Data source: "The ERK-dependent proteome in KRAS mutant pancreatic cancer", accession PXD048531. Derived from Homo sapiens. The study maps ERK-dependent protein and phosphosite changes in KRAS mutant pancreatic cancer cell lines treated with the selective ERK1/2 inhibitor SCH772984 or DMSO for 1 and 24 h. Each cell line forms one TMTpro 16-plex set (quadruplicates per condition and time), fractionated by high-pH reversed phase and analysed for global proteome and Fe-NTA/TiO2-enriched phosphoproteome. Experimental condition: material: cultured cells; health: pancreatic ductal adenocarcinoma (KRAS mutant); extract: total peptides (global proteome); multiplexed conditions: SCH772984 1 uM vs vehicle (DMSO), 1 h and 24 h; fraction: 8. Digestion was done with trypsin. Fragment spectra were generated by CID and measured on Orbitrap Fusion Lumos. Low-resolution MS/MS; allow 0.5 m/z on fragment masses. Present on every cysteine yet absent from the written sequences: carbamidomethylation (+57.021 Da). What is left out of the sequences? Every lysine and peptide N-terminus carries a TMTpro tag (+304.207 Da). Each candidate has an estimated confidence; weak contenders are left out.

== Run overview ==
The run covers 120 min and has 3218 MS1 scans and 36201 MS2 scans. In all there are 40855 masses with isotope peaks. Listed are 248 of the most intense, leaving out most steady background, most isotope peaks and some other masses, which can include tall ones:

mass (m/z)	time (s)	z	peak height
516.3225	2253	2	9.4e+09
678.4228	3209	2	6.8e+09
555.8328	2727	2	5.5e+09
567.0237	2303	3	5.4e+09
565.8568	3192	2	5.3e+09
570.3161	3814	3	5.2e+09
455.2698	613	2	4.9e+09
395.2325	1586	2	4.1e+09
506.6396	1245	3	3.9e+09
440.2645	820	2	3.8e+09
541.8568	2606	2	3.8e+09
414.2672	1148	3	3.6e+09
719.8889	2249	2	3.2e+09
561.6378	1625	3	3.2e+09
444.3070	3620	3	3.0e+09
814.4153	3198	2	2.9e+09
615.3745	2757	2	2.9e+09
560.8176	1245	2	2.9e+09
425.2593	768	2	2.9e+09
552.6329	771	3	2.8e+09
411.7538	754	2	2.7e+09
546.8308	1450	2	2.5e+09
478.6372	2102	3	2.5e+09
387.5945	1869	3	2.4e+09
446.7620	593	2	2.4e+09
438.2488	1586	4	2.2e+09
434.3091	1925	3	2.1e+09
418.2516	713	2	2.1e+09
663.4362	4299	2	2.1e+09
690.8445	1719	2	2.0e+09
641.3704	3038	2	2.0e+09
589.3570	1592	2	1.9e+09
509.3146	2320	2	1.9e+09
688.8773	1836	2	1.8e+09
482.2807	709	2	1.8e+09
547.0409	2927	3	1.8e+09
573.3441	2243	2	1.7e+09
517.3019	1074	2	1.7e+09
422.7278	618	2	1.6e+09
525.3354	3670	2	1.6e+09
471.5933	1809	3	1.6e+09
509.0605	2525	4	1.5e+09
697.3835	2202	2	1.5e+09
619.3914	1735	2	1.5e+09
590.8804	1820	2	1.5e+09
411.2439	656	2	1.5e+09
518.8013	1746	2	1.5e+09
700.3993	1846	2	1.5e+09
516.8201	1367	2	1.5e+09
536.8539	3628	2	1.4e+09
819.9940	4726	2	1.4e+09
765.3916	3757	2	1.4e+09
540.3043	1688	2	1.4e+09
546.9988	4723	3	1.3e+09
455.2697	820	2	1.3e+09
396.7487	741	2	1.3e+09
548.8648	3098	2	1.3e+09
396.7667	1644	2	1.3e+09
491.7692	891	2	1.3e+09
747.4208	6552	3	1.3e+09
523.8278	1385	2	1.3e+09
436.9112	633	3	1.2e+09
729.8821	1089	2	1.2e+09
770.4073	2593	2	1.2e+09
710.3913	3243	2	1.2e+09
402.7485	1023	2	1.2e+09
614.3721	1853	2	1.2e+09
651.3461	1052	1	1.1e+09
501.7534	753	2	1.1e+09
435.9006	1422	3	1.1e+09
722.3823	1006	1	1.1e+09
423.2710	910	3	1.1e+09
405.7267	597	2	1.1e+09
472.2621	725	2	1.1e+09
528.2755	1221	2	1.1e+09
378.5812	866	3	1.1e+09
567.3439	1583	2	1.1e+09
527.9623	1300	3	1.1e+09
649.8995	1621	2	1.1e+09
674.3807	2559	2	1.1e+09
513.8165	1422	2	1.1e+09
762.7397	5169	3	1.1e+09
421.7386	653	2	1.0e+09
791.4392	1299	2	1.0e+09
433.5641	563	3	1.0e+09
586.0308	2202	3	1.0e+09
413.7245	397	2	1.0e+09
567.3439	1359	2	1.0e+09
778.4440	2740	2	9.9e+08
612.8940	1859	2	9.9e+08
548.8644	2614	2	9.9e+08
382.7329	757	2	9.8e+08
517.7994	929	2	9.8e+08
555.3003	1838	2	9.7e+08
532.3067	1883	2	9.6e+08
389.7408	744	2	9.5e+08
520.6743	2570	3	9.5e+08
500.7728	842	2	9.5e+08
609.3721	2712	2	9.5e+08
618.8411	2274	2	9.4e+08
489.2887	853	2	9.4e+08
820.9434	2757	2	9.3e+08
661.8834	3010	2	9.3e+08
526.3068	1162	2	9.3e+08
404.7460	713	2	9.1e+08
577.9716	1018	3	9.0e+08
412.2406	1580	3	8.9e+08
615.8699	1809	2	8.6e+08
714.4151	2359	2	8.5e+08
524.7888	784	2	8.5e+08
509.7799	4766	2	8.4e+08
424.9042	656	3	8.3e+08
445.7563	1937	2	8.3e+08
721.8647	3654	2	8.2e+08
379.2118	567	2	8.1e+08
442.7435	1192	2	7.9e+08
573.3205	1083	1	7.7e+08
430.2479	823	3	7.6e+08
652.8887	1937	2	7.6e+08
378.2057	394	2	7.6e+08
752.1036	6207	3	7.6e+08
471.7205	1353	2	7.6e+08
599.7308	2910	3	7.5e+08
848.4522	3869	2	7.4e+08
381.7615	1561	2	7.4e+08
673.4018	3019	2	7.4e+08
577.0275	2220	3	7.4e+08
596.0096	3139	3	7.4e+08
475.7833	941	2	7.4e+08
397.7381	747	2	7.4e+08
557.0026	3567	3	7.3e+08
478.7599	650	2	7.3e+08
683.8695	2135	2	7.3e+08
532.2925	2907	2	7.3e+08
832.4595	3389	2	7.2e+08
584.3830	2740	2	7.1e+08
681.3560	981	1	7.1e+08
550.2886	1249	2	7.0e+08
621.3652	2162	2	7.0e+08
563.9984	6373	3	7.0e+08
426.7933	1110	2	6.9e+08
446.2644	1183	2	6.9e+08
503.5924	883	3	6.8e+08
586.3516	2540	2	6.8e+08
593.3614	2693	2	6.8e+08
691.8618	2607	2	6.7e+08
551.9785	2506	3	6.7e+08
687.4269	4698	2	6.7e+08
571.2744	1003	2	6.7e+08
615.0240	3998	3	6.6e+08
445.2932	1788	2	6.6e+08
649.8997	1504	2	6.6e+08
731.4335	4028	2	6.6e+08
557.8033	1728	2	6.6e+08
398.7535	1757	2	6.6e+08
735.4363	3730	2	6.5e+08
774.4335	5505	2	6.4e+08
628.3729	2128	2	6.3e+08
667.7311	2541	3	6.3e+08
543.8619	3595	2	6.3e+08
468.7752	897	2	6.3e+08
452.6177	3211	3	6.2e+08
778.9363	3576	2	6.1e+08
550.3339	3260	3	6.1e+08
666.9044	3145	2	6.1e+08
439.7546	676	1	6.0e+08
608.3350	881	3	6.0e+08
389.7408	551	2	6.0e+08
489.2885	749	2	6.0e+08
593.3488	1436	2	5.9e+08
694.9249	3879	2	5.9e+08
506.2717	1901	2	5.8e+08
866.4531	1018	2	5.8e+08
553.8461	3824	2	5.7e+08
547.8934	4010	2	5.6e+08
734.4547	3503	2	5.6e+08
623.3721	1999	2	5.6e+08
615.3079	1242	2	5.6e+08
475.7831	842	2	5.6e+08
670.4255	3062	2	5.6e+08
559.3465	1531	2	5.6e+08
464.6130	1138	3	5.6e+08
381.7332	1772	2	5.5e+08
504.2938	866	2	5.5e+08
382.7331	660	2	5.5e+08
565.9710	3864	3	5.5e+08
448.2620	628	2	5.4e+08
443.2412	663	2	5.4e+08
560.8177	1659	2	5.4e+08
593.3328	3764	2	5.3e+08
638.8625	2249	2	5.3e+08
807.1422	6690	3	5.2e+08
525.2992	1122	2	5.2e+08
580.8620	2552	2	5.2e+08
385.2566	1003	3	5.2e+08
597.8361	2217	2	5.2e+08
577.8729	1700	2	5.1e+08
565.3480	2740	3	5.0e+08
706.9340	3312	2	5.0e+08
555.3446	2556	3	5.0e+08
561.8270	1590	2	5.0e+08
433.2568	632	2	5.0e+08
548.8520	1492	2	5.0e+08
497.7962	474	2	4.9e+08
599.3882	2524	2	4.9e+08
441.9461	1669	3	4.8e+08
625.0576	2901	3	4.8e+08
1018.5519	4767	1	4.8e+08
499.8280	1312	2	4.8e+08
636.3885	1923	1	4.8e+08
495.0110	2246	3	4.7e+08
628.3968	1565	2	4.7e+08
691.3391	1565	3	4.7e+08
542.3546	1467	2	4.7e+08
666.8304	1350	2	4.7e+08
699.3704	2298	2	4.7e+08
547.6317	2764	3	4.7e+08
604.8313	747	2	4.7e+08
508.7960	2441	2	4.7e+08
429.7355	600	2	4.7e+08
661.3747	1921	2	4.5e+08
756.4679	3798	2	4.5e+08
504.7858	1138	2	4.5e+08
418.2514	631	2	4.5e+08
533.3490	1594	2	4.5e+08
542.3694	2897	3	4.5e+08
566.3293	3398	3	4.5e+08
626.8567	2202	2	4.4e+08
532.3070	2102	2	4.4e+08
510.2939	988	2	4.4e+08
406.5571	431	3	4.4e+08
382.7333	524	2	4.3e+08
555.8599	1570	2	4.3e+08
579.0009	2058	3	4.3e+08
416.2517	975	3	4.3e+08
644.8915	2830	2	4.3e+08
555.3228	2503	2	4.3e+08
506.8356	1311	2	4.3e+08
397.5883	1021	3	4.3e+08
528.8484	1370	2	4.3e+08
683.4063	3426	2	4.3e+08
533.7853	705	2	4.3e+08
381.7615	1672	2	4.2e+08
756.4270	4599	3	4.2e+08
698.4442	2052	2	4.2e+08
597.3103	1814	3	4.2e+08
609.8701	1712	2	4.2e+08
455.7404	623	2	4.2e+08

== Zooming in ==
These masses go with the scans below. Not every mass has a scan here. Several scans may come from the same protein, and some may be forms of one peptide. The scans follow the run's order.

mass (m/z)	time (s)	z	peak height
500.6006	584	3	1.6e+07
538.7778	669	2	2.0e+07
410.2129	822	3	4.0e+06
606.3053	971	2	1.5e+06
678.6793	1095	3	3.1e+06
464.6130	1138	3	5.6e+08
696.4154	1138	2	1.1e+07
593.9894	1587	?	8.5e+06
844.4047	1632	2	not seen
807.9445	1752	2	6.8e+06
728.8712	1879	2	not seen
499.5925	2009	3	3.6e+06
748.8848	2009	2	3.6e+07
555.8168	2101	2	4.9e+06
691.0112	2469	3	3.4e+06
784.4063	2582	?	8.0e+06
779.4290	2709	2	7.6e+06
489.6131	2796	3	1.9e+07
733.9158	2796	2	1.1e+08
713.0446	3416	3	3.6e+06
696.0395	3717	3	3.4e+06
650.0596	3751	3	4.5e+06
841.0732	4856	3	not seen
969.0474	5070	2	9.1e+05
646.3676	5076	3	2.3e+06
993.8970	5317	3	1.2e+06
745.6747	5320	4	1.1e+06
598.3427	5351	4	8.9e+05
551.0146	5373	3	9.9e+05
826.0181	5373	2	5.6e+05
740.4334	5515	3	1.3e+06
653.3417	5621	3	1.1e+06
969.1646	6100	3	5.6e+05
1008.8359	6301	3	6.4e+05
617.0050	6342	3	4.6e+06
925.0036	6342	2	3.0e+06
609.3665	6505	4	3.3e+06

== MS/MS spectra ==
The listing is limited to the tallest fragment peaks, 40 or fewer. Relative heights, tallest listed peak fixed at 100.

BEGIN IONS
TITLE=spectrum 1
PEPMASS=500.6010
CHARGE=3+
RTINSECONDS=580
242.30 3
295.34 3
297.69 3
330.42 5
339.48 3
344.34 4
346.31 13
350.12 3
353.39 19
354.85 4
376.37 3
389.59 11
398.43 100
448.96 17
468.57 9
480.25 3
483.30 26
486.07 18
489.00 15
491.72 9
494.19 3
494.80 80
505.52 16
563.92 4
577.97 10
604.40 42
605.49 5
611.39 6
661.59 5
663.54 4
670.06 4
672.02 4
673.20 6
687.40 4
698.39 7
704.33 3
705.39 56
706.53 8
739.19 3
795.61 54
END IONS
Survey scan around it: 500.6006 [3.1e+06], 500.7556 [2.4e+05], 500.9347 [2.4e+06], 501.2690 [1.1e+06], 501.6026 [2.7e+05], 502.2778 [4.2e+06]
Fragment assignments: 346.31 = y3 +GNR, 483.30 = y4 +H, 242.30 = y4²⁺, 611.39 = y5 +Q, 698.39 = y6 +S, 795.61 = y7 +P, 398.43 = y7²⁺, 448.96 = y8²⁺ +T, 376.37 = b1 +A, 604.40 = b3 +EV, 705.39 = b4 +T, 353.39 = b4²⁺, 577.97 = b8²⁺, 663.54 = b10²⁺ +GN, 687.40 = b4-H2O, 494.80 = prec-H2O³⁺, 605.49 = b3 iso1, 706.53 = b4 iso1
Best hit: AEVTPSQHGNR
Confidence: 99%
Lower-ranked matches: none

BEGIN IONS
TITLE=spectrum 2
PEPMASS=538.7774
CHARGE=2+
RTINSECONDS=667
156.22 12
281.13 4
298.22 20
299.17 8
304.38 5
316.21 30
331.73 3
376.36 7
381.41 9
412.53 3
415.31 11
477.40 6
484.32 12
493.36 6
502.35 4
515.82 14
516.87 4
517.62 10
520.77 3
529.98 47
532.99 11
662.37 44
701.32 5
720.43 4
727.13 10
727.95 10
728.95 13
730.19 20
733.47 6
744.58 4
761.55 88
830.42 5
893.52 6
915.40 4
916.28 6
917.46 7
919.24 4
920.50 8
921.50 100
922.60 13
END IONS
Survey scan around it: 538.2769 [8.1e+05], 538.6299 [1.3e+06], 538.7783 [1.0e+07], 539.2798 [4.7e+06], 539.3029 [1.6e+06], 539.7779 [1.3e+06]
Fragment assignments: 156.22 = y1 +H, 316.21 = y2 +C, 415.31 = y3 +V, 701.32 = y6 +TGQ, 376.36 = b1 +A, 477.40 = b2 +T, 662.37 = b4 +GQ, 761.55 = b5 +V, 921.50 = b6 +C, 298.22 = y2-H2O, 744.58 = b5-NH3, 733.47 = a5, 893.52 = a6, 529.98 = prec-H2O²⁺, 922.60 = b6 iso1
Best hit: ATGQVCH
Confidence: 98%
Lower-ranked matches: none

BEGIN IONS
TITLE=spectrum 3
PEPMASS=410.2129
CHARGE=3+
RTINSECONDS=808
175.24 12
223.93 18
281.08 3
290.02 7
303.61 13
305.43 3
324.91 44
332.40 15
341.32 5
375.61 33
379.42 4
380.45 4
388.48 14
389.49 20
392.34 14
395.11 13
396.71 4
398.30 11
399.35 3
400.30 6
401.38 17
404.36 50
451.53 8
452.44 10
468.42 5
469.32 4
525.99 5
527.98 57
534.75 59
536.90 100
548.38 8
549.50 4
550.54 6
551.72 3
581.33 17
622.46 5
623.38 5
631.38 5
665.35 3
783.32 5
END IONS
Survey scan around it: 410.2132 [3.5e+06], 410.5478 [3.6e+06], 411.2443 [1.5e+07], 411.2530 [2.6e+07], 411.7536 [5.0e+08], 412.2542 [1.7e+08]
Fragment assignments: 175.24 = y1 +R, 290.02 = y2 +D, 223.93 = y3²⁺ +R, 324.91 = y5²⁺ +SD, 389.49 = y6²⁺ +E, 452.44 = b1 +F, 581.33 = b2 +E, 783.32 = b4 +SD, 392.34 = b4²⁺, 527.98 = b6²⁺ +RD, 631.38 = y5-NH3, 404.36 = prec-H2O³⁺
Best hit: FESDRDR
Confidence: 99%
Lower-ranked matches: none

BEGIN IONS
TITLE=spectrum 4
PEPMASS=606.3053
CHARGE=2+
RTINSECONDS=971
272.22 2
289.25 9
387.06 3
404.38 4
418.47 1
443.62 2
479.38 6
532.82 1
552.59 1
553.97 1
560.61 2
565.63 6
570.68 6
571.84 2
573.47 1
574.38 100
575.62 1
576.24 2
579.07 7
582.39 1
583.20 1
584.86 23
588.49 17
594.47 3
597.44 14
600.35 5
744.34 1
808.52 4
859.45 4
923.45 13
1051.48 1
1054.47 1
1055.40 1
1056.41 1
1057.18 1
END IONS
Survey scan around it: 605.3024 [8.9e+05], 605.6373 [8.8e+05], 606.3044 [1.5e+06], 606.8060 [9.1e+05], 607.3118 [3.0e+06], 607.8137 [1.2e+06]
Fragment assignments: 289.25 = y2 +NR, 404.38 = y3 +D, 565.63 = b2 +LM[Oxidation], 808.52 = b4 +QD, 923.45 = b5 +D, 597.44 = prec-H2O²⁺
Best hit: LM[Oxidation]QDDNR
Confidence: 98%
Lower-ranked matches: none

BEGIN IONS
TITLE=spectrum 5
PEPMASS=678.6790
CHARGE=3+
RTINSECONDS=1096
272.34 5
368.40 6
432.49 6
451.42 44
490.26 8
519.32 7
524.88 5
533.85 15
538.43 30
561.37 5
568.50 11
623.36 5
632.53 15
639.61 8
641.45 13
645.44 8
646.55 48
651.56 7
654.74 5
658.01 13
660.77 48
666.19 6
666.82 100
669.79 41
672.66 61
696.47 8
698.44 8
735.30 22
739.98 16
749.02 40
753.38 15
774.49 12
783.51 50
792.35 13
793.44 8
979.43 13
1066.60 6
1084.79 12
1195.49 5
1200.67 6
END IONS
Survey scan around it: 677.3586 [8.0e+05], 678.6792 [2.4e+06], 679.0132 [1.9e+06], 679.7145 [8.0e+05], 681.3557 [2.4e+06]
Fragment assignments: 451.42 = y1 +K, 538.43 = y2 +S, 639.61 = y3 +T, 696.47 = y4 +G, 753.38 = y5 +G, 979.43 = b8, 490.26 = b8²⁺, 1066.60 = b9 +S, 533.85 = b9²⁺, 641.45 = b11²⁺ +SQ, 669.79 = b12²⁺ +G, 698.44 = b13²⁺ +G, 749.02 = b14²⁺ +T, 792.35 = b15²⁺ +S, 519.32 = y8-H2O²⁺, 524.88 = b9-H2O²⁺, 568.50 = b10-H2O²⁺, 632.53 = b11-H2O²⁺, 660.77 = b12-H2O²⁺, 739.98 = b14-H2O²⁺, 783.51 = b15-H2O²⁺
Best hit: SEGGGTGESSQGGTSK
Confidence: 99%
Lower-ranked matches: none

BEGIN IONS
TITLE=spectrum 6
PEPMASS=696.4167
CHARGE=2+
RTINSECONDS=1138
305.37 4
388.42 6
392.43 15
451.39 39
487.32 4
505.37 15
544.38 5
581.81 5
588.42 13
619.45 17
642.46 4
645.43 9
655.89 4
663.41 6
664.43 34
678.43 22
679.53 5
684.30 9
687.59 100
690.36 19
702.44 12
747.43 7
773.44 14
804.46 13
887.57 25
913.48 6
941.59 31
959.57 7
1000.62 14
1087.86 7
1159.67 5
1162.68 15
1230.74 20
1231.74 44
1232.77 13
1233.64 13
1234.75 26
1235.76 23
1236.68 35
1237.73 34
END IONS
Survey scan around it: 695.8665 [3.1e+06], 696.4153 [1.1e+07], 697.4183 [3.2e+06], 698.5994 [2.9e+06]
Fragment assignments: 451.39 = y1 +K, 588.42 = y2 +H, 645.43 = y3 +G, 702.44 = y4 +G, 773.44 = y5 +A, 887.57 = y6 +N, 1000.62 = y7 +I, 392.43 = b1 +S, 505.37 = b2 +I, 619.45 = b3 +N, 690.36 = b4 +A, 747.43 = b5 +G, 804.46 = b6 +G, 941.59 = b7 +H, 487.32 = b2-H2O, 913.48 = a7, 687.59 = prec-H2O²⁺
Best hit: SINAGGHK
Confidence: 99%
Lower-ranked matches: none

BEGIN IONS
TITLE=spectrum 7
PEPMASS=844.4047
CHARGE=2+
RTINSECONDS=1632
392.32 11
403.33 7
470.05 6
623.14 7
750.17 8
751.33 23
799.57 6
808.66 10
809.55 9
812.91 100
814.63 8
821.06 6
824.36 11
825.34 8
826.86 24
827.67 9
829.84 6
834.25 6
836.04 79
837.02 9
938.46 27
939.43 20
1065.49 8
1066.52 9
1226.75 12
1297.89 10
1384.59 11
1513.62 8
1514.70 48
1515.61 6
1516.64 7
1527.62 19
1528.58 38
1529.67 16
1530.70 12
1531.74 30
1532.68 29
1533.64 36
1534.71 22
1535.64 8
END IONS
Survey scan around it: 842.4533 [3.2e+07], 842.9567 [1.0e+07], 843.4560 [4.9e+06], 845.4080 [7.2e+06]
Fragment assignments: 403.33 = y3 +IDR, 750.17 = y6 +PSY, 1065.49 = y9 +SNN, 392.32 = b1 +S, 623.14 = b3 +AC, 824.36 = b5 +SN, 938.46 = b6 +N, 1513.62 = b11, 939.43 = b6 iso1
Best hit: SACSNNPSYIDR
Confidence: 99%
Lower-ranked matches: none

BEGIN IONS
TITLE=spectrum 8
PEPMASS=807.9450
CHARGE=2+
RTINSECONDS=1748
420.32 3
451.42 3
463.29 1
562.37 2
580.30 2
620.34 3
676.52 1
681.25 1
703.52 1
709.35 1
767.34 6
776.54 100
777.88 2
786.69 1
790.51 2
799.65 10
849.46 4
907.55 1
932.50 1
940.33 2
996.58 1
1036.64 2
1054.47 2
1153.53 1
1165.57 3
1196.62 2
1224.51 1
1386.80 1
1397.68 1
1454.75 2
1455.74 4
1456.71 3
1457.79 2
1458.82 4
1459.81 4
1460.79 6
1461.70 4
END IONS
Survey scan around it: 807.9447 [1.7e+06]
Fragment assignments: 451.42 = y1 +K, 580.30 = y2 +E, 1036.64 = y6-NH3
Best hit: SAVNTEEEK
Confidence: 90%
Lower-ranked matches: none

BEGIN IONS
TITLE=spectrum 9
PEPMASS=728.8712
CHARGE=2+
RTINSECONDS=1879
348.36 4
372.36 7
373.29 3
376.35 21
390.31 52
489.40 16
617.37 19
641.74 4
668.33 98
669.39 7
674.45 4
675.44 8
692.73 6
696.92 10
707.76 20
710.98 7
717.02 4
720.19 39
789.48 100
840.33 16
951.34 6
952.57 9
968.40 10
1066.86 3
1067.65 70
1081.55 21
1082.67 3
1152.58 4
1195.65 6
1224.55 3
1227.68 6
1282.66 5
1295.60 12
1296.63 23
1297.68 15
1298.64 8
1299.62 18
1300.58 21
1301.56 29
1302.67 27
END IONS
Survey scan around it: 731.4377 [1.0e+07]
Fragment assignments: 390.31 = y3 +QSR, 668.33 = y5 +YD, 840.33 = y7 +GD, 968.40 = y8 +Q, 1081.55 = y9 +L, 376.35 = b1 +A, 489.40 = b2 +L, 617.37 = b3 +Q, 674.45 = b4 +G, 789.48 = b5 +D, 952.57 = b6 +Y, 1067.65 = b7 +D, 1195.65 = b8 +Q, 1282.66 = b9 +S, 372.36 = y3-H2O, 951.34 = y8-NH3, 348.36 = a1, 720.19 = prec-H2O²⁺, 669.39 = y5 iso1, 1082.67 = y9 iso1
Best hit: ALQGDYDQSR
Confidence: 99%
Lower-ranked matches: none

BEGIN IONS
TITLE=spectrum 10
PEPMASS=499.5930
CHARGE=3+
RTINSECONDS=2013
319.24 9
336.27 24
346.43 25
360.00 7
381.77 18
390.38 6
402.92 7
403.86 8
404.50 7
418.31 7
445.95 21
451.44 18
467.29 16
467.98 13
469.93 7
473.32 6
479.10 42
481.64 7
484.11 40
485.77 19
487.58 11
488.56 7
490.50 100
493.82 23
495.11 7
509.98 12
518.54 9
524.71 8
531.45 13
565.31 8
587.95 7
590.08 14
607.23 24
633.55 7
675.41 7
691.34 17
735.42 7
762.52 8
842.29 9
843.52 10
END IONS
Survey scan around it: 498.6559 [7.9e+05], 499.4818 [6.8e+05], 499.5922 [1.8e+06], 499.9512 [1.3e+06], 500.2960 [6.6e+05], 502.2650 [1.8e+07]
Fragment assignments: 319.24 = y3 +SGR, 479.10 = y4 +C, 607.23 = y5 +Q, 735.42 = y6 +Q, 403.86 = y7²⁺ +A, 484.11 = y8²⁺ +C, 418.31 = b1 +I, 531.45 = b2 +I, 691.34 = b3 +C, 346.43 = b3²⁺, 762.52 = b4 +A, 445.95 = b5²⁺ +Q, 509.98 = b6²⁺ +Q, 633.55 = b8²⁺ +CS, 390.38 = a1, 493.82 = prec-H2O³⁺
Best hit: IICAQQCSGR
Confidence: 99%
Lower-ranked matches: none

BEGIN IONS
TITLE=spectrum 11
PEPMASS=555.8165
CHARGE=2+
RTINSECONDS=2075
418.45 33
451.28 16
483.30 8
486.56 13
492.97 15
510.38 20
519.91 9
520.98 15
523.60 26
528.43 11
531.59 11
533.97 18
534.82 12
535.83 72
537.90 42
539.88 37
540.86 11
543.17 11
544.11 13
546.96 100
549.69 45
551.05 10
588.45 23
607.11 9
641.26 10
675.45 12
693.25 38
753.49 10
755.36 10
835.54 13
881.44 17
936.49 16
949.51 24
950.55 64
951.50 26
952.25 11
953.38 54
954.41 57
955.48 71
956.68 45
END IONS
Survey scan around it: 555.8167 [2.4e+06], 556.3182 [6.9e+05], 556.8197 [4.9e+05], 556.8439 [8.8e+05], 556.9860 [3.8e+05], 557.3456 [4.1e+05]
Fragment assignments: 693.25 = y6, 418.45 = b1 +L, 588.45 = b3 +GI, 675.45 = b4 +S, 835.54 = b5 +C, 936.49 = b6 +T, 546.96 = prec-H2O²⁺
Best hit: LGISCTR
Confidence: 95%
Lower-ranked matches: none

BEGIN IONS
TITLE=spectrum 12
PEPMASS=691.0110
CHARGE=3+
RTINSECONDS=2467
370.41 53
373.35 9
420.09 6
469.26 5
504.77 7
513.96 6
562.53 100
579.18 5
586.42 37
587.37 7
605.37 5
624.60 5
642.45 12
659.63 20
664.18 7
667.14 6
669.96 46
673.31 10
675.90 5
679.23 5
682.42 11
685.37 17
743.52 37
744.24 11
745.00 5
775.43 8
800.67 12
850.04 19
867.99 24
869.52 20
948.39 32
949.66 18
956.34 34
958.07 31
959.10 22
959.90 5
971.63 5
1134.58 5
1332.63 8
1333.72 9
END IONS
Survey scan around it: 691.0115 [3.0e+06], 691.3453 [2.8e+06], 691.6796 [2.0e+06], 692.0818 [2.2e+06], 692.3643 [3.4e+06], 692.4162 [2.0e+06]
Fragment assignments: 373.35 = y3 +PTR, 586.42 = y5 +NV, 948.39 = y8 +CSD, 1134.58 = y10 +AD, 1332.63 = y12 +VV, 667.14 = y12²⁺, 624.60 = b2 +RY, 370.41 = b3²⁺ +D, 420.09 = b4²⁺ +V, 469.26 = b5²⁺ +V, 504.77 = b6²⁺ +A, 562.53 = b7²⁺ +D, 642.45 = b8²⁺ +C, 743.52 = b10²⁺ +SD, 800.67 = b11²⁺ +N, 850.04 = b12²⁺ +V, 685.37 = prec-H2O³⁺, 587.37 = y5 iso1
Best hit: RYDVVADCSDNVPTR
Confidence: 99%
Lower-ranked matches: none

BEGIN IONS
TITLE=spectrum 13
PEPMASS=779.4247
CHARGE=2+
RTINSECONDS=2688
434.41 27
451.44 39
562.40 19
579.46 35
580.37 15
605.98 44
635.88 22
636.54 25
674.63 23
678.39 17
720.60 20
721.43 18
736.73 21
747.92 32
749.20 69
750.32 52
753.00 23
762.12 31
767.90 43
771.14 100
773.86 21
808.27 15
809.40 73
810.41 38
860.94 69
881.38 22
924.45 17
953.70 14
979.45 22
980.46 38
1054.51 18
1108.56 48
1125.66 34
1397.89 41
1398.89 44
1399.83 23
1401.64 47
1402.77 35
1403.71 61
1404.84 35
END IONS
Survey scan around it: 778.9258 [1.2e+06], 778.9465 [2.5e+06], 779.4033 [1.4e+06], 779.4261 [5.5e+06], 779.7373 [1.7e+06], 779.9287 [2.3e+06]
Fragment assignments: 451.44 = y1 +K, 579.46 = y2 +Q, 678.39 = y3 +V, 809.40 = y4 +M, 924.45 = y5 +D, 434.41 = b1 +E, 749.20 = b4 +AED, 979.45 = b6 +MV, 562.40 = y2-NH3, 580.37 = y2 iso1, 810.41 = y4 iso1
Best hit: EAEDMVQK
Confidence: 99%
Lower-ranked matches: none

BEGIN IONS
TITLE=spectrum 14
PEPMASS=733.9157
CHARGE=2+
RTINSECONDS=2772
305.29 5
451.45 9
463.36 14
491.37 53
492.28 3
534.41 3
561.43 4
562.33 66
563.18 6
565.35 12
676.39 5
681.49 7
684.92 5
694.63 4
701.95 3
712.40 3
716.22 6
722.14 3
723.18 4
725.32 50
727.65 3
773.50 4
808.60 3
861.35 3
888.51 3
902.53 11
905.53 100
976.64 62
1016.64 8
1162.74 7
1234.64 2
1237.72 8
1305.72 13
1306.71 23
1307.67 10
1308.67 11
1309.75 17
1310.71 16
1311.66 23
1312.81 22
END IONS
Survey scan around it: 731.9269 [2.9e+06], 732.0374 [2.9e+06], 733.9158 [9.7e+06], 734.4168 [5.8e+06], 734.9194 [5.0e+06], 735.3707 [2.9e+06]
Fragment assignments: 451.45 = y1 +K, 565.35 = y2 +N, 694.63 = y3 +E, 808.60 = y4 +N, 905.53 = y5 +P, 976.64 = y6 +A, 491.37 = b1 +W, 562.33 = b2 +A, 773.50 = b4 +PN, 902.53 = b5 +E, 1016.64 = b6 +N, 676.39 = y3-H2O, 888.51 = y5-NH3, 463.36 = a1, 534.41 = a2, 725.32 = prec-H2O²⁺, 492.28 = b1 iso1, 563.18 = b2 iso1
Best hit: WAPNENK
Confidence: 99%
Lower-ranked matches: none

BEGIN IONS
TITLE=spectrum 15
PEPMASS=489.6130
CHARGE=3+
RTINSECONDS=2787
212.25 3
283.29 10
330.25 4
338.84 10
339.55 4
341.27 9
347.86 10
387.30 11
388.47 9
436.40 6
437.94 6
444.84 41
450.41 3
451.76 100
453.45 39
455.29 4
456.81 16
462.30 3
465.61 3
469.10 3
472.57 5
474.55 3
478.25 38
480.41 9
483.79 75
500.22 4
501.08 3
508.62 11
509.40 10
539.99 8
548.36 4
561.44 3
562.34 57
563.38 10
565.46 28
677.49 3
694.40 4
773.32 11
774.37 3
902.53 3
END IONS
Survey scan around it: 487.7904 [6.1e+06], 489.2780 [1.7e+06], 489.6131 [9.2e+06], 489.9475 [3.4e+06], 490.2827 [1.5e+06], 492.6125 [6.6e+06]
The same neutral mass as scan 14, at another charge and at about the same time. The peaks in common include that scan's b2, b4, b5, y2 and y3.
Fragment assignments: 565.46 = y2 +NK, 283.29 = y2²⁺, 694.40 = y3 +E, 347.86 = y3²⁺, 453.45 = y5²⁺ +PN, 562.34 = b2 +WA, 773.32 = b4 +PN, 387.30 = b4²⁺, 902.53 = b5 +E, 451.76 = b5²⁺, 508.62 = b6²⁺ +N, 548.36 = y2-NH3, 677.49 = y3-NH3, 483.79 = prec-H2O³⁺, 563.38 = b2 iso1, 774.37 = b4 iso1
Best hit: WAPNENK
Confidence: 98%
Lower-ranked matches: none

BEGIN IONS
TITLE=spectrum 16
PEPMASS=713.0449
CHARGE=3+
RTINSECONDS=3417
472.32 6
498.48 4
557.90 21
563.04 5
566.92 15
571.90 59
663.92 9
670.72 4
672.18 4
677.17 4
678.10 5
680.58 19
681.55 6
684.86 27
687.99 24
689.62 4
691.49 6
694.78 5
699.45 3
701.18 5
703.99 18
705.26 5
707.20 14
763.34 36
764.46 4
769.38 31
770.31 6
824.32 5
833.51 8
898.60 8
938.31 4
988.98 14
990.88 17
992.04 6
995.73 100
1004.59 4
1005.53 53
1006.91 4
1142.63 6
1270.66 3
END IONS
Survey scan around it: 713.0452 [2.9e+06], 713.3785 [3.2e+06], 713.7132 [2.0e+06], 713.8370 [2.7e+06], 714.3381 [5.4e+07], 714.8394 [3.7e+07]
Fragment assignments: 472.32 = y4, 769.38 = y7 +PSL, 898.60 = y8 +E, 995.73 = y9 +P, 498.48 = y9²⁺, 566.92 = y10²⁺ +H, 687.99 = y12²⁺ +LE, 763.34 = b5, 1005.53 = b7 +LE, 1142.63 = b8 +H, 571.90 = b8²⁺, 684.86 = b10²⁺ +PE, 833.51 = b13²⁺ +PSL, 557.90 = y10-H2O²⁺, 707.20 = prec-H2O³⁺, 764.46 = b5 iso1, 770.31 = y7 iso1
Best hit: NSAADLEHPEPSLPLSR
Confidence: 99%
Lower-ranked matches: none

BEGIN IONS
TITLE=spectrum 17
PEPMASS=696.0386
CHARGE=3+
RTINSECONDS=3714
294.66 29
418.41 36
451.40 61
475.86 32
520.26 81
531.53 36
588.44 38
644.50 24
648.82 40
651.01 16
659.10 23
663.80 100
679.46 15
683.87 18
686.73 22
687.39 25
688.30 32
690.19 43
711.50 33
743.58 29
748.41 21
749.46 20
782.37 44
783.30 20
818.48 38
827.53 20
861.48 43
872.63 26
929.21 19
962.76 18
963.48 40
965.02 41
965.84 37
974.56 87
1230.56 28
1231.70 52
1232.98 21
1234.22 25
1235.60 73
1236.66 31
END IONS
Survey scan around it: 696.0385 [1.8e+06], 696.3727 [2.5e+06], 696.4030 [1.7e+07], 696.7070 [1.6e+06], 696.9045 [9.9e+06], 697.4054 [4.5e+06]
Fragment assignments: 451.40 = y1 +K, 588.44 = y2 +H, 294.66 = y2²⁺, 688.30 = y10²⁺, 711.50 = b3 +YQD, 782.37 = b4 +A, 475.86 = b6²⁺ +PA, 648.82 = b9²⁺ +AQF, 818.48 = b12²⁺ +MAH, 861.48 = b5-H2O, 690.19 = prec-H2O³⁺, 783.30 = b4 iso1
Best hit: YQDAPAAQFMAHK
Confidence: 90%
Lower-ranked matches: none

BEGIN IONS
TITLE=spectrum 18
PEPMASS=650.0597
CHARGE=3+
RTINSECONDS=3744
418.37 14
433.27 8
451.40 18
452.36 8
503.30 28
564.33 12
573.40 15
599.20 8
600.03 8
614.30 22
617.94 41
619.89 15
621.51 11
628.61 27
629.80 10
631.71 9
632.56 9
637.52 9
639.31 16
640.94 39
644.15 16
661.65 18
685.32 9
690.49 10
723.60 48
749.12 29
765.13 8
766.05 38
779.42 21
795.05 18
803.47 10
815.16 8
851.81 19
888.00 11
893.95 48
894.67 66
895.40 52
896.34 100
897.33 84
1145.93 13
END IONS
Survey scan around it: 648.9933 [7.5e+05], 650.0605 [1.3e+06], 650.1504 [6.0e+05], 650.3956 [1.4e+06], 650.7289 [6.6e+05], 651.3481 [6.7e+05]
Fragment assignments: 503.30 = y4, 573.40 = y7²⁺ +PLK, 766.05 = y11²⁺, 418.37 = b1 +I, 690.49 = b4 +GTN, 803.47 = b5 +L, 723.60 = b8²⁺ +PLK, 888.00 = b11²⁺ +PCA, 644.15 = prec-H2O³⁺
Best hit: IGTNLPLKPCAR
Confidence: 98%
Lower-ranked matches: none

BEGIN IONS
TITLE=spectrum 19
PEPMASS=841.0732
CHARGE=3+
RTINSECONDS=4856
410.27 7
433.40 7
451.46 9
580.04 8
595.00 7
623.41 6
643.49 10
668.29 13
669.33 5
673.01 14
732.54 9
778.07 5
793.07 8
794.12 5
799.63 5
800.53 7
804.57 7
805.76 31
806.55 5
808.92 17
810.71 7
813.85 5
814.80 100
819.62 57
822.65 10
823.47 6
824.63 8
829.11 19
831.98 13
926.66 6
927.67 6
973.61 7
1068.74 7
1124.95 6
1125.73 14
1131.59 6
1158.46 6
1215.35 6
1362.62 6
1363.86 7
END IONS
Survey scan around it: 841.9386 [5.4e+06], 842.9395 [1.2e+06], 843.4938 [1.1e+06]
Fragment assignments: 668.29 = y5, 926.66 = y7 +EE, 623.41 = b4, 1068.74 = b17²⁺, 1124.95 = b18²⁺ +L, 732.54 = b12-H2O²⁺, 669.33 = y5 iso1
Best hit: SGSSPSQSPCSDLEEPWLPR with an M+1 precursor
Confidence: 60%
Lower-ranked matches: none

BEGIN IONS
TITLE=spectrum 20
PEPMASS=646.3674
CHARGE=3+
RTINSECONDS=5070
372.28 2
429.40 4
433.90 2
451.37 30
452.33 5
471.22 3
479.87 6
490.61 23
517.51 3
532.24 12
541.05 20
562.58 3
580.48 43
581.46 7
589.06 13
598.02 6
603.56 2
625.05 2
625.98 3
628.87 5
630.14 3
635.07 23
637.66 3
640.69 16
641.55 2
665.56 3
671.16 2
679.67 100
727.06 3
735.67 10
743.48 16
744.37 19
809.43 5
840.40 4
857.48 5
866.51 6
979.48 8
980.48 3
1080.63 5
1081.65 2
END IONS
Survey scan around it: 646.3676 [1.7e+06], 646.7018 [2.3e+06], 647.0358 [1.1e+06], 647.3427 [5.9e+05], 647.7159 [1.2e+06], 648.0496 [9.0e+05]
Fragment assignments: 451.37 = y1 +K, 580.48 = y2 +E, 743.48 = y3 +Y, 372.28 = y3²⁺, 857.48 = y4 +N, 429.40 = y4²⁺, 479.87 = y5²⁺ +T, 517.51 = b2 +VI, 809.43 = b4 +YE, 866.51 = b5 +G, 433.90 = b5²⁺, 979.48 = b6 +L, 490.61 = b6²⁺, 1080.63 = b7 +T, 541.05 = b7²⁺, 598.02 = b8²⁺ +N, 679.67 = b9²⁺ +Y, 744.37 = b10²⁺ +E, 589.06 = b8-H2O²⁺, 640.69 = prec-H2O³⁺, 452.33 = y1 iso1, 581.46 = y2 iso1, 980.48 = b6 iso1, 1081.65 = b7 iso1
Best hit: VIYEGLTNYEK
Confidence: 99%
Lower-ranked matches: none

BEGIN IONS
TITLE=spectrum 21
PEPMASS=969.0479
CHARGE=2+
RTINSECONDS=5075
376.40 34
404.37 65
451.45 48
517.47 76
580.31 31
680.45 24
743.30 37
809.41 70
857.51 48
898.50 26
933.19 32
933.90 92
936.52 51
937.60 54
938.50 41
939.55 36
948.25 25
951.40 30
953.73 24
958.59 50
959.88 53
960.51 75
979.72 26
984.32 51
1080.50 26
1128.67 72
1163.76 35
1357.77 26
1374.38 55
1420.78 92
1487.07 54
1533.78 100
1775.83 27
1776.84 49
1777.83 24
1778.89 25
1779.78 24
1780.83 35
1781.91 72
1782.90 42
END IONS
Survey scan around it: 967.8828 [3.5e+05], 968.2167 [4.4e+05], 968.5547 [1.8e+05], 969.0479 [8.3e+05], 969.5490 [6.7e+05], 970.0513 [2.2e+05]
The same neutral mass as scan 20, at another charge and at about the same time. The peaks in common include scan 20's b2, b4, b6, b7, y1, y2, y3 and y4.
Fragment assignments: 451.45 = y1 +K, 580.31 = y2 +E, 743.30 = y3 +Y, 857.51 = y4 +N, 958.59 = y5 +T, 1128.67 = y7 +GL, 1420.78 = y9 +YE, 1533.78 = y10 +I, 404.37 = b1 +V, 517.47 = b2 +I, 680.45 = b3 +Y, 809.41 = b4 +E, 979.72 = b6 +GL, 1080.50 = b7 +T, 1357.77 = b9 +NY, 1487.07 = b10 +E, 376.40 = a1, 960.51 = prec-H2O²⁺
Best hit: VIYEGLTNYEK
Confidence: 99%
Lower-ranked matches: none

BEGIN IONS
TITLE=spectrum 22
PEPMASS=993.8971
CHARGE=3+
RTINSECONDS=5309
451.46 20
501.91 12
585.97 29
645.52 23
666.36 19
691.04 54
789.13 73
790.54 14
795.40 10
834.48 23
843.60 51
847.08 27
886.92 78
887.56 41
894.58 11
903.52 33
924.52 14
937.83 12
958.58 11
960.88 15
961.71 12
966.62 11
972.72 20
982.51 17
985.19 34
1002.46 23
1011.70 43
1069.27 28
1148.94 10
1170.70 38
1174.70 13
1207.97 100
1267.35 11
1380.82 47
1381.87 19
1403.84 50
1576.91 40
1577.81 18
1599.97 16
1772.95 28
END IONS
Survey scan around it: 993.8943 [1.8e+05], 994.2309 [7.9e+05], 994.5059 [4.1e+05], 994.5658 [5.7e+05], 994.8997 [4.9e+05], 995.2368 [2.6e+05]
Fragment assignments: 666.36 = y6, 834.48 = y8 +PA, 1002.46 = y10 +PA, 501.91 = y10²⁺, 1170.70 = y12 +PA, 1380.82 = y14 +PL, 691.04 = y14²⁺, 1576.91 = y16 +PV, 789.13 = y16²⁺, 1772.95 = y18 +PV, 886.92 = y18²⁺, 985.19 = y20²⁺ +PV, 1069.27 = y22²⁺ +PA, 1267.35 = y26²⁺, 645.52 = b4, 843.60 = b6 +PT, 1011.70 = b8 +PA, 1403.84 = b12, 1599.97 = b14 +PV, 1148.94 = b22-H2O²⁺, 585.97 = y12²⁺ or y18-H2O³⁺, 1381.87 = y14 iso1, 1577.81 = y16 iso1
Best hit: AAPTPTPAPVPVPVPLPAPAPAPHGEAR
Confidence: 90%
Lower-ranked matches: none

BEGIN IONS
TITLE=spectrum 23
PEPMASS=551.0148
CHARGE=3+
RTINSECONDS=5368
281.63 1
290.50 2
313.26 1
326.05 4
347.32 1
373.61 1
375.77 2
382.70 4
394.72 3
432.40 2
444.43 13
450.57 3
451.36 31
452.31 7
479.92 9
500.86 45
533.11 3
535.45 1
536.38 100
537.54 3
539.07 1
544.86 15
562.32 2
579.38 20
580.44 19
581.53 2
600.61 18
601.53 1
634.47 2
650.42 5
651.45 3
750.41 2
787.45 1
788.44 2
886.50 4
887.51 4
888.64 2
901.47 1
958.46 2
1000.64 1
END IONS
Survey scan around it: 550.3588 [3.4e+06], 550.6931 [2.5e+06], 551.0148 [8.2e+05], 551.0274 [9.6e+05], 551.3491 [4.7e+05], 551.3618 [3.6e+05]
Fragment assignments: 451.36 = y1 +K, 432.40 = y5²⁺, 788.44 = b4, 394.72 = b4²⁺, 536.38 = b7²⁺ +IGL, 479.92 = b6²⁺ or y6-H2O²⁺, 600.61 = y8-H2O²⁺ or b8²⁺, 452.31 = y1 iso1
Best hit: EQILIGLEK
Confidence: 99%
Lower-ranked matches: none

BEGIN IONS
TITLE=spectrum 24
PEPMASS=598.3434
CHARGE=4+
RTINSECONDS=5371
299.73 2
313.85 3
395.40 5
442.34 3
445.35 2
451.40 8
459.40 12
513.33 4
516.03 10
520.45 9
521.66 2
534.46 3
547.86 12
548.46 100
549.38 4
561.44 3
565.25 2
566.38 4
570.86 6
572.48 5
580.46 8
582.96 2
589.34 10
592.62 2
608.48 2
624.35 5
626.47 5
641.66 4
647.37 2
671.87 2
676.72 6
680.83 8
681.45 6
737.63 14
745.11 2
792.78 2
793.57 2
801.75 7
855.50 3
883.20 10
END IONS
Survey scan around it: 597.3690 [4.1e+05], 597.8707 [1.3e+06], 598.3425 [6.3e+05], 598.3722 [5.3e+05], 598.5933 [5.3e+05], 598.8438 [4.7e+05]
Fragment assignments: 451.40 = y1 +K, 580.46 = y2 +E, 681.45 = y3 +T, 520.45 = y6²⁺ +PNF, 624.35 = y8²⁺ +AH, 737.63 = y10²⁺ +LL, 801.75 = y11²⁺ +Q, 883.20 = y12²⁺ +Y, 442.34 = b1 +H, 513.33 = b2 +A, 626.47 = b3 +L, 313.85 = b3²⁺, 395.40 = b4²⁺ +Y, 459.40 = b5²⁺ +Q, 516.03 = b6²⁺ +L, 572.48 = b7²⁺ +L, 855.50 = b12²⁺
Best hit: HALYQLLAHPNFTEK
Confidence: 99%
Lower-ranked matches: none

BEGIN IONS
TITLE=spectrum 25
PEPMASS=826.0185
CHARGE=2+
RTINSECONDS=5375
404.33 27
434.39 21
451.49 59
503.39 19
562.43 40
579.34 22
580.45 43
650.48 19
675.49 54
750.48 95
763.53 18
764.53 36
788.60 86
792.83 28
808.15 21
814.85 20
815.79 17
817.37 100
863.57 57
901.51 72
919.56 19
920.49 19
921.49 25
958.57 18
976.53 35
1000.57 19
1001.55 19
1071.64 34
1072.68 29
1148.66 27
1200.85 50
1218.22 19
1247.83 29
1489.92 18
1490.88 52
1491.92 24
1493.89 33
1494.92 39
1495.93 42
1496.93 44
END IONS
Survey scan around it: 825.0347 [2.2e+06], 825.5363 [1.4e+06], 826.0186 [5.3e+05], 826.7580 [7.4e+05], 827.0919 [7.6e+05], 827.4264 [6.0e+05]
Fragment assignments: 451.49 = y1 +K, 580.45 = y2 +E, 750.48 = y4 +GL, 863.57 = y5 +I, 976.53 = y6 +L, 434.39 = b1 +E, 562.43 = b2 +Q, 675.49 = b3 +I, 788.60 = b4 +L, 901.51 = b5 +I, 958.57 = b6 +G, 1071.64 = b7 +L, 1200.85 = b8 +E, 817.37 = prec-H2O²⁺, 1072.68 = b7 iso1
Best hit: EQILIGLEK
Confidence: 99%
Lower-ranked matches: none

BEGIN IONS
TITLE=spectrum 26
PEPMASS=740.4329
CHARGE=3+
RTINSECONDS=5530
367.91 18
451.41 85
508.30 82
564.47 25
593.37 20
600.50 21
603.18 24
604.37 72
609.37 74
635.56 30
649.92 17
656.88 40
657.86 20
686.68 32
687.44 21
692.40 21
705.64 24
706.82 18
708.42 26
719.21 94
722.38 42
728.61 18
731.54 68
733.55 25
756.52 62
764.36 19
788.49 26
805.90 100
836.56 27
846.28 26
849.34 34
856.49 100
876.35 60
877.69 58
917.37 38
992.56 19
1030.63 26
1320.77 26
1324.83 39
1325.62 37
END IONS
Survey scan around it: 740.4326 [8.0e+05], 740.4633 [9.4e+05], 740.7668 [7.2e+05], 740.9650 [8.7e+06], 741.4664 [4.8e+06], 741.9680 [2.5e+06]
Fragment assignments: 451.41 = y1 +K, 508.30 = y2 +G, 609.37 = y3 +T, 708.42 = y4 +V, 836.56 = y5 +Q, 600.50 = b8²⁺, 656.88 = b9²⁺ +L, 692.40 = b10²⁺ +A, 756.52 = b11²⁺ +Q, 805.90 = b12²⁺ +V, 856.49 = b13²⁺ +T
Best hit: QAMHSLQVLAQVTGK
Confidence: 99%
Lower-ranked matches: none

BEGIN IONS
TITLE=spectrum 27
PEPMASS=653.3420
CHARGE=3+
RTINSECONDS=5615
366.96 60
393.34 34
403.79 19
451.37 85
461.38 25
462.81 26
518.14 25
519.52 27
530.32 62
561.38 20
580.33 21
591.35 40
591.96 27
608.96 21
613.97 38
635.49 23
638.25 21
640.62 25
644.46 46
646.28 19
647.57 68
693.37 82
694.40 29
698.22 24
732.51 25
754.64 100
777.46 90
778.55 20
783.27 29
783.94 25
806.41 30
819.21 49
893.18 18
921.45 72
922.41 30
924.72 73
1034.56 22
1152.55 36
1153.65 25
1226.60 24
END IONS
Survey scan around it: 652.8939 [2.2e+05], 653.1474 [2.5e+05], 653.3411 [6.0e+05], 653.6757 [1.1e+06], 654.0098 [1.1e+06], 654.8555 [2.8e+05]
Fragment assignments: 393.34 = y3 +AFR, 530.32 = y4 +H, 693.37 = y5 +Y, 806.41 = y6 +I, 403.79 = y6²⁺, 921.45 = y7 +D, 461.38 = y7²⁺, 1034.56 = y8 +L, 518.14 = y8²⁺, 591.35 = y9²⁺ +F, 561.38 = b2 +QQ, 777.46 = b4 +TD, 462.81 = b5²⁺ +F, 519.52 = b6²⁺ +L, 1152.55 = b7 +D, 783.27 = b10²⁺ +IYH, 819.21 = b11²⁺ +A, 647.57 = prec-H2O³⁺, 694.40 = y5 iso1, 778.55 = b4 iso1, 922.41 = y7 iso1, 1153.65 = b7 iso1
Best hit: QQTDFLDIYHAFR
Confidence: 99%
Lower-ranked matches: none

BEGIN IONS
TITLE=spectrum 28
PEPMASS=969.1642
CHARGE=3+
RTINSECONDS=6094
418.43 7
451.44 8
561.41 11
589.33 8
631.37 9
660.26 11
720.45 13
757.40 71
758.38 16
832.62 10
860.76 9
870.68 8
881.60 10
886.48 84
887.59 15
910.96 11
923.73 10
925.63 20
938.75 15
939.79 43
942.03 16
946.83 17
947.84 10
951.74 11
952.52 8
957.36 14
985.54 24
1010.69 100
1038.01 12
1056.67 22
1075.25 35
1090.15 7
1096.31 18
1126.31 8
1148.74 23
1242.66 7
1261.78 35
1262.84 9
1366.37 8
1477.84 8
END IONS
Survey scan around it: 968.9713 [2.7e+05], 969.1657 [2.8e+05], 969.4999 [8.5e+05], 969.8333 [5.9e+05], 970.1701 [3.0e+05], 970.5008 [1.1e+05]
Fragment assignments: 561.41 = y5, 660.26 = y6 +V, 757.40 = y7 +P, 886.48 = y8 +E, 985.54 = y9 +V, 1056.67 = y10 +A, 1242.66 = y12 +GE, 418.43 = b1 +I, 720.45 = b4 +QSS, 1148.74 = b8, 1261.78 = b9 +I, 631.37 = b9²⁺, 1477.84 = b11 +SE, 832.62 = b13²⁺ +GE, 925.63 = b15²⁺ +GE, 1010.69 = b17²⁺ +AV, 1075.25 = b18²⁺ +E, 1366.37 = b24²⁺, 870.68 = y17-H2O²⁺, 758.38 = y7 iso1, 887.59 = y8 iso1, 1262.84 = b9 iso1
Best hit: IQSSPMTVISEGEGEAVEPVDSIAR
Confidence: 99%
Lower-ranked matches: none

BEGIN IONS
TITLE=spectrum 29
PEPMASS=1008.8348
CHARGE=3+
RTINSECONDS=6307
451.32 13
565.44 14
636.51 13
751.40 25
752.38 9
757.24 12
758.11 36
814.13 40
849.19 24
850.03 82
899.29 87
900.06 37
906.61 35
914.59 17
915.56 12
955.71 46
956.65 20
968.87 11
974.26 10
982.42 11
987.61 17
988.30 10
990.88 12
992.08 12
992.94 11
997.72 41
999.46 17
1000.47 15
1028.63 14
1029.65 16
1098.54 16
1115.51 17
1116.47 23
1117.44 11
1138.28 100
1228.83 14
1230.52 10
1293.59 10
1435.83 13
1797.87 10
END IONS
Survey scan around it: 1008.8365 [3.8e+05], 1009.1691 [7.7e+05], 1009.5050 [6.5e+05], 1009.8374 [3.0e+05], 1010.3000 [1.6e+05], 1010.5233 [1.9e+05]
Fragment assignments: 451.32 = y1 +K, 565.44 = y2 +N, 636.51 = y3 +A, 751.40 = y4 +D, 914.59 = y5 +Y, 1028.63 = y6 +N, 1115.51 = y7 +S, 1228.83 = y8 +L, 974.26 = y15²⁺, 814.13 = b11²⁺, 899.29 = b13²⁺ +AV, 955.71 = b14²⁺ +L, 999.46 = b15²⁺ +S, 1230.52 = b19²⁺, 1098.54 = y7-NH3, 1029.65 = y16-H2O²⁺, 752.38 = y4 iso1, 915.56 = y5 iso1
Best hit: GNM[Oxidation]YYENSYALAVLSNYDANK
Confidence: 90%
Lower-ranked matches: none

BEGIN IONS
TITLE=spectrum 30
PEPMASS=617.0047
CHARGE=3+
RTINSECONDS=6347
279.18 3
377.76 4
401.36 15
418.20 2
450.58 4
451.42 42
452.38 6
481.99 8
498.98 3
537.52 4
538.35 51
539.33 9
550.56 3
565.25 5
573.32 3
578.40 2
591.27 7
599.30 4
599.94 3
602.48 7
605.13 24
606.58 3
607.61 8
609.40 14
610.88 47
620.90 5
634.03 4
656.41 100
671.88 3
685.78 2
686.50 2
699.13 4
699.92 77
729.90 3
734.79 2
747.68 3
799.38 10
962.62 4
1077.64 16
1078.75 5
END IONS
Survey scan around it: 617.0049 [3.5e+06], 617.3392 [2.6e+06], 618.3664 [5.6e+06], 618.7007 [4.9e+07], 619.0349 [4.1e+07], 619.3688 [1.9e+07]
Fragment assignments: 451.42 = y1 +K, 538.35 = y2 +S, 609.40 = y3 +A, 599.30 = y7²⁺, 418.20 = b1 +L, 565.25 = b2 +F, 799.38 = b4 +SF, 962.62 = b5 +Y, 481.99 = b5²⁺, 1077.64 = b6 +D, 620.90 = b7²⁺ +Y, 656.41 = b8²⁺ +A, 699.92 = b9²⁺ +S, 537.52 = a2, 610.88 = prec-H2O³⁺, 452.38 = y1 iso1, 1078.75 = b6 iso1
Best hit: LFSFYDYASK
Confidence: 99%
Lower-ranked matches: none

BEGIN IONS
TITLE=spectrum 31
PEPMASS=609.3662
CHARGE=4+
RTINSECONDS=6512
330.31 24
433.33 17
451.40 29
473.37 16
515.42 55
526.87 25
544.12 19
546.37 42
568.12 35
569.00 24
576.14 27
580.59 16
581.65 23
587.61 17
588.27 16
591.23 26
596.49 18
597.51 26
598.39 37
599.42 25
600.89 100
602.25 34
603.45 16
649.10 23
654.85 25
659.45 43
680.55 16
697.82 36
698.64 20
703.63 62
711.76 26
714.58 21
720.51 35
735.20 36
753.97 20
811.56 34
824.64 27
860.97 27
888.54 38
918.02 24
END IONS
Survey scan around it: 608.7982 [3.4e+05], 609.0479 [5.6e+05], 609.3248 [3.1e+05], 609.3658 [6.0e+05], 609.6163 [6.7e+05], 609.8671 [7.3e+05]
Fragment assignments: 473.37 = y4, 714.58 = y6 +LQ, 703.63 = y13²⁺, 824.64 = y15²⁺ +QN, 888.54 = y16²⁺ +Q, 433.33 = b1 +Q, 546.37 = b2 +I, 659.45 = b3 +I, 720.51 = b10²⁺, 860.97 = b13²⁺ +PAL, 918.02 = b14²⁺ +L, 654.85 = y12²⁺ or b9-H2O²⁺
Best hit: QIIQQNPSLLPALLQQIGR
Confidence: 99%
Lower-ranked matches: none

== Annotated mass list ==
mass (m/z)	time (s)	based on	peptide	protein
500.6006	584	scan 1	AEVTPSQHGNR	KEAP1
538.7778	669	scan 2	ATGQVCH	EGFR
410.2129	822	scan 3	FESDRDR	SPEN
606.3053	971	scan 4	LM[Oxidation]QDDNR	MAN2A1 (or a close relative)
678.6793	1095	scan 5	SEGGGTGESSQGGTSK	TUT1
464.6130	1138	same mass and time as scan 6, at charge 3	SINAGGHK	VDAC2
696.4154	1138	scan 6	SINAGGHK	VDAC2
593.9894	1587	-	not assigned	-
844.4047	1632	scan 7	SACSNNPSYIDR	TRRAP
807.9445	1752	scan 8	SAVNTEEEK	MAN2A1
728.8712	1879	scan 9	ALQGDYDQSR	MAD1L1
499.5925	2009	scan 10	IICAQQCSGR	EGFR
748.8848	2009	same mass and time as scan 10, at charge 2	IICAQQCSGR	EGFR
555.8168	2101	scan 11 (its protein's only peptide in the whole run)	LGISCTR	MCM3AP (rests on one peptide)
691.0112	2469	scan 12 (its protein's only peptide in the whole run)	RYDVVADCSDNVPTR	MOCS3 (rests on one peptide)
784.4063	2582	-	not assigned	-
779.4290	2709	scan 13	EAEDMVQK	MAD1L1
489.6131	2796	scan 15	WAPNENK	ARPC1B
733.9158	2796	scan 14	WAPNENK	ARPC1B
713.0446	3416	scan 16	NSAADLEHPEPSLPLSR	SPEN
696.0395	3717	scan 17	YQDAPAAQFMAHK	KEAP1
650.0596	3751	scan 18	IGTNLPLKPCAR	MTFR1L
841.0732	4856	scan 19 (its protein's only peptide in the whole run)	SGSSPSQSPCSDLEEPWLPR with an M+1 precursor (uncertain)	NHSL1, if the peptide is right (rests on one peptide)
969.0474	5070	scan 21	VIYEGLTNYEK	TRRAP
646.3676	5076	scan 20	VIYEGLTNYEK	TRRAP
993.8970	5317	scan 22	AAPTPTPAPVPVPVPLPAPAPAPHGEAR	SPEN
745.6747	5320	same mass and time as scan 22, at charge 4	AAPTPTPAPVPVPVPLPAPAPAPHGEAR	SPEN
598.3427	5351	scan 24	HALYQLLAHPNFTEK	TRRAP
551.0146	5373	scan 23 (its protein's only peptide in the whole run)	EQILIGLEK	TUT4 (rests on one peptide)
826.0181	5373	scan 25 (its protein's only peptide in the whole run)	EQILIGLEK	TUT4 (rests on one peptide)
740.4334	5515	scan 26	QAMHSLQVLAQVTGK	TRRAP
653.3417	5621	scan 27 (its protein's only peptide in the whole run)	QQTDFLDIYHAFR	LETMD1 (rests on one peptide)
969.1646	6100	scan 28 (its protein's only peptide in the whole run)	IQSSPMTVISEGEGEAVEPVDSIAR	NHSL1 (rests on one peptide)
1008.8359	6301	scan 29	GNM[Oxidation]YYENSYALAVLSNYDANK	EGFR
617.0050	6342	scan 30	LFSFYDYASK	ABRAXAS2
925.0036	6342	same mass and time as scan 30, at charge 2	LFSFYDYASK	ABRAXAS2
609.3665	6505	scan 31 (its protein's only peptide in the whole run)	QIIQQNPSLLPALLQQIGR	RAD23B (rests on one peptide)

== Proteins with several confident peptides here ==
- Scans 1 and 17: 2 peptides of Kelch-like ECH-associated protein 1 (KEAP1, Q14145). These scans cover residues 40-50 and 85-97 of its 624 residues.
- Scans 2, 10 and 29: 3 peptides of Epidermal growth factor receptor (EGFR, P00533). These scans cover residues 109-129, 213-222 and 501-507 of its 1210 residues.
- Scans 3, 16 and 22: 3 peptides of Msx2-interacting protein (SPEN, Q96T58). These scans cover residues 709-715, 1882-1898 and 3241-3268 of its 3664 residues.
- Scans 4 and 8: 2 peptides of Alpha-mannosidase 2 (MAN2A1, Q16706). These scans cover residues 958-964 and 988-996 of its 1144 residues. 1 of the peptides could also come from a close relative.
- Scans 7, 20, 21, 24 and 26: 4 peptides of Transformation/transcription domain-associated protein (TRRAP, Q9Y4A5). These scans cover residues 982-996, 1259-1273, 2249-2259 and 2277-2288 of its 3859 residues.
- Scans 9 and 13: 2 peptides of Mitotic spindle assembly checkpoint protein MAD1 (MAD1L1, Q9Y6D9). These scans cover residues 437-444 and 530-539 of its 718 residues.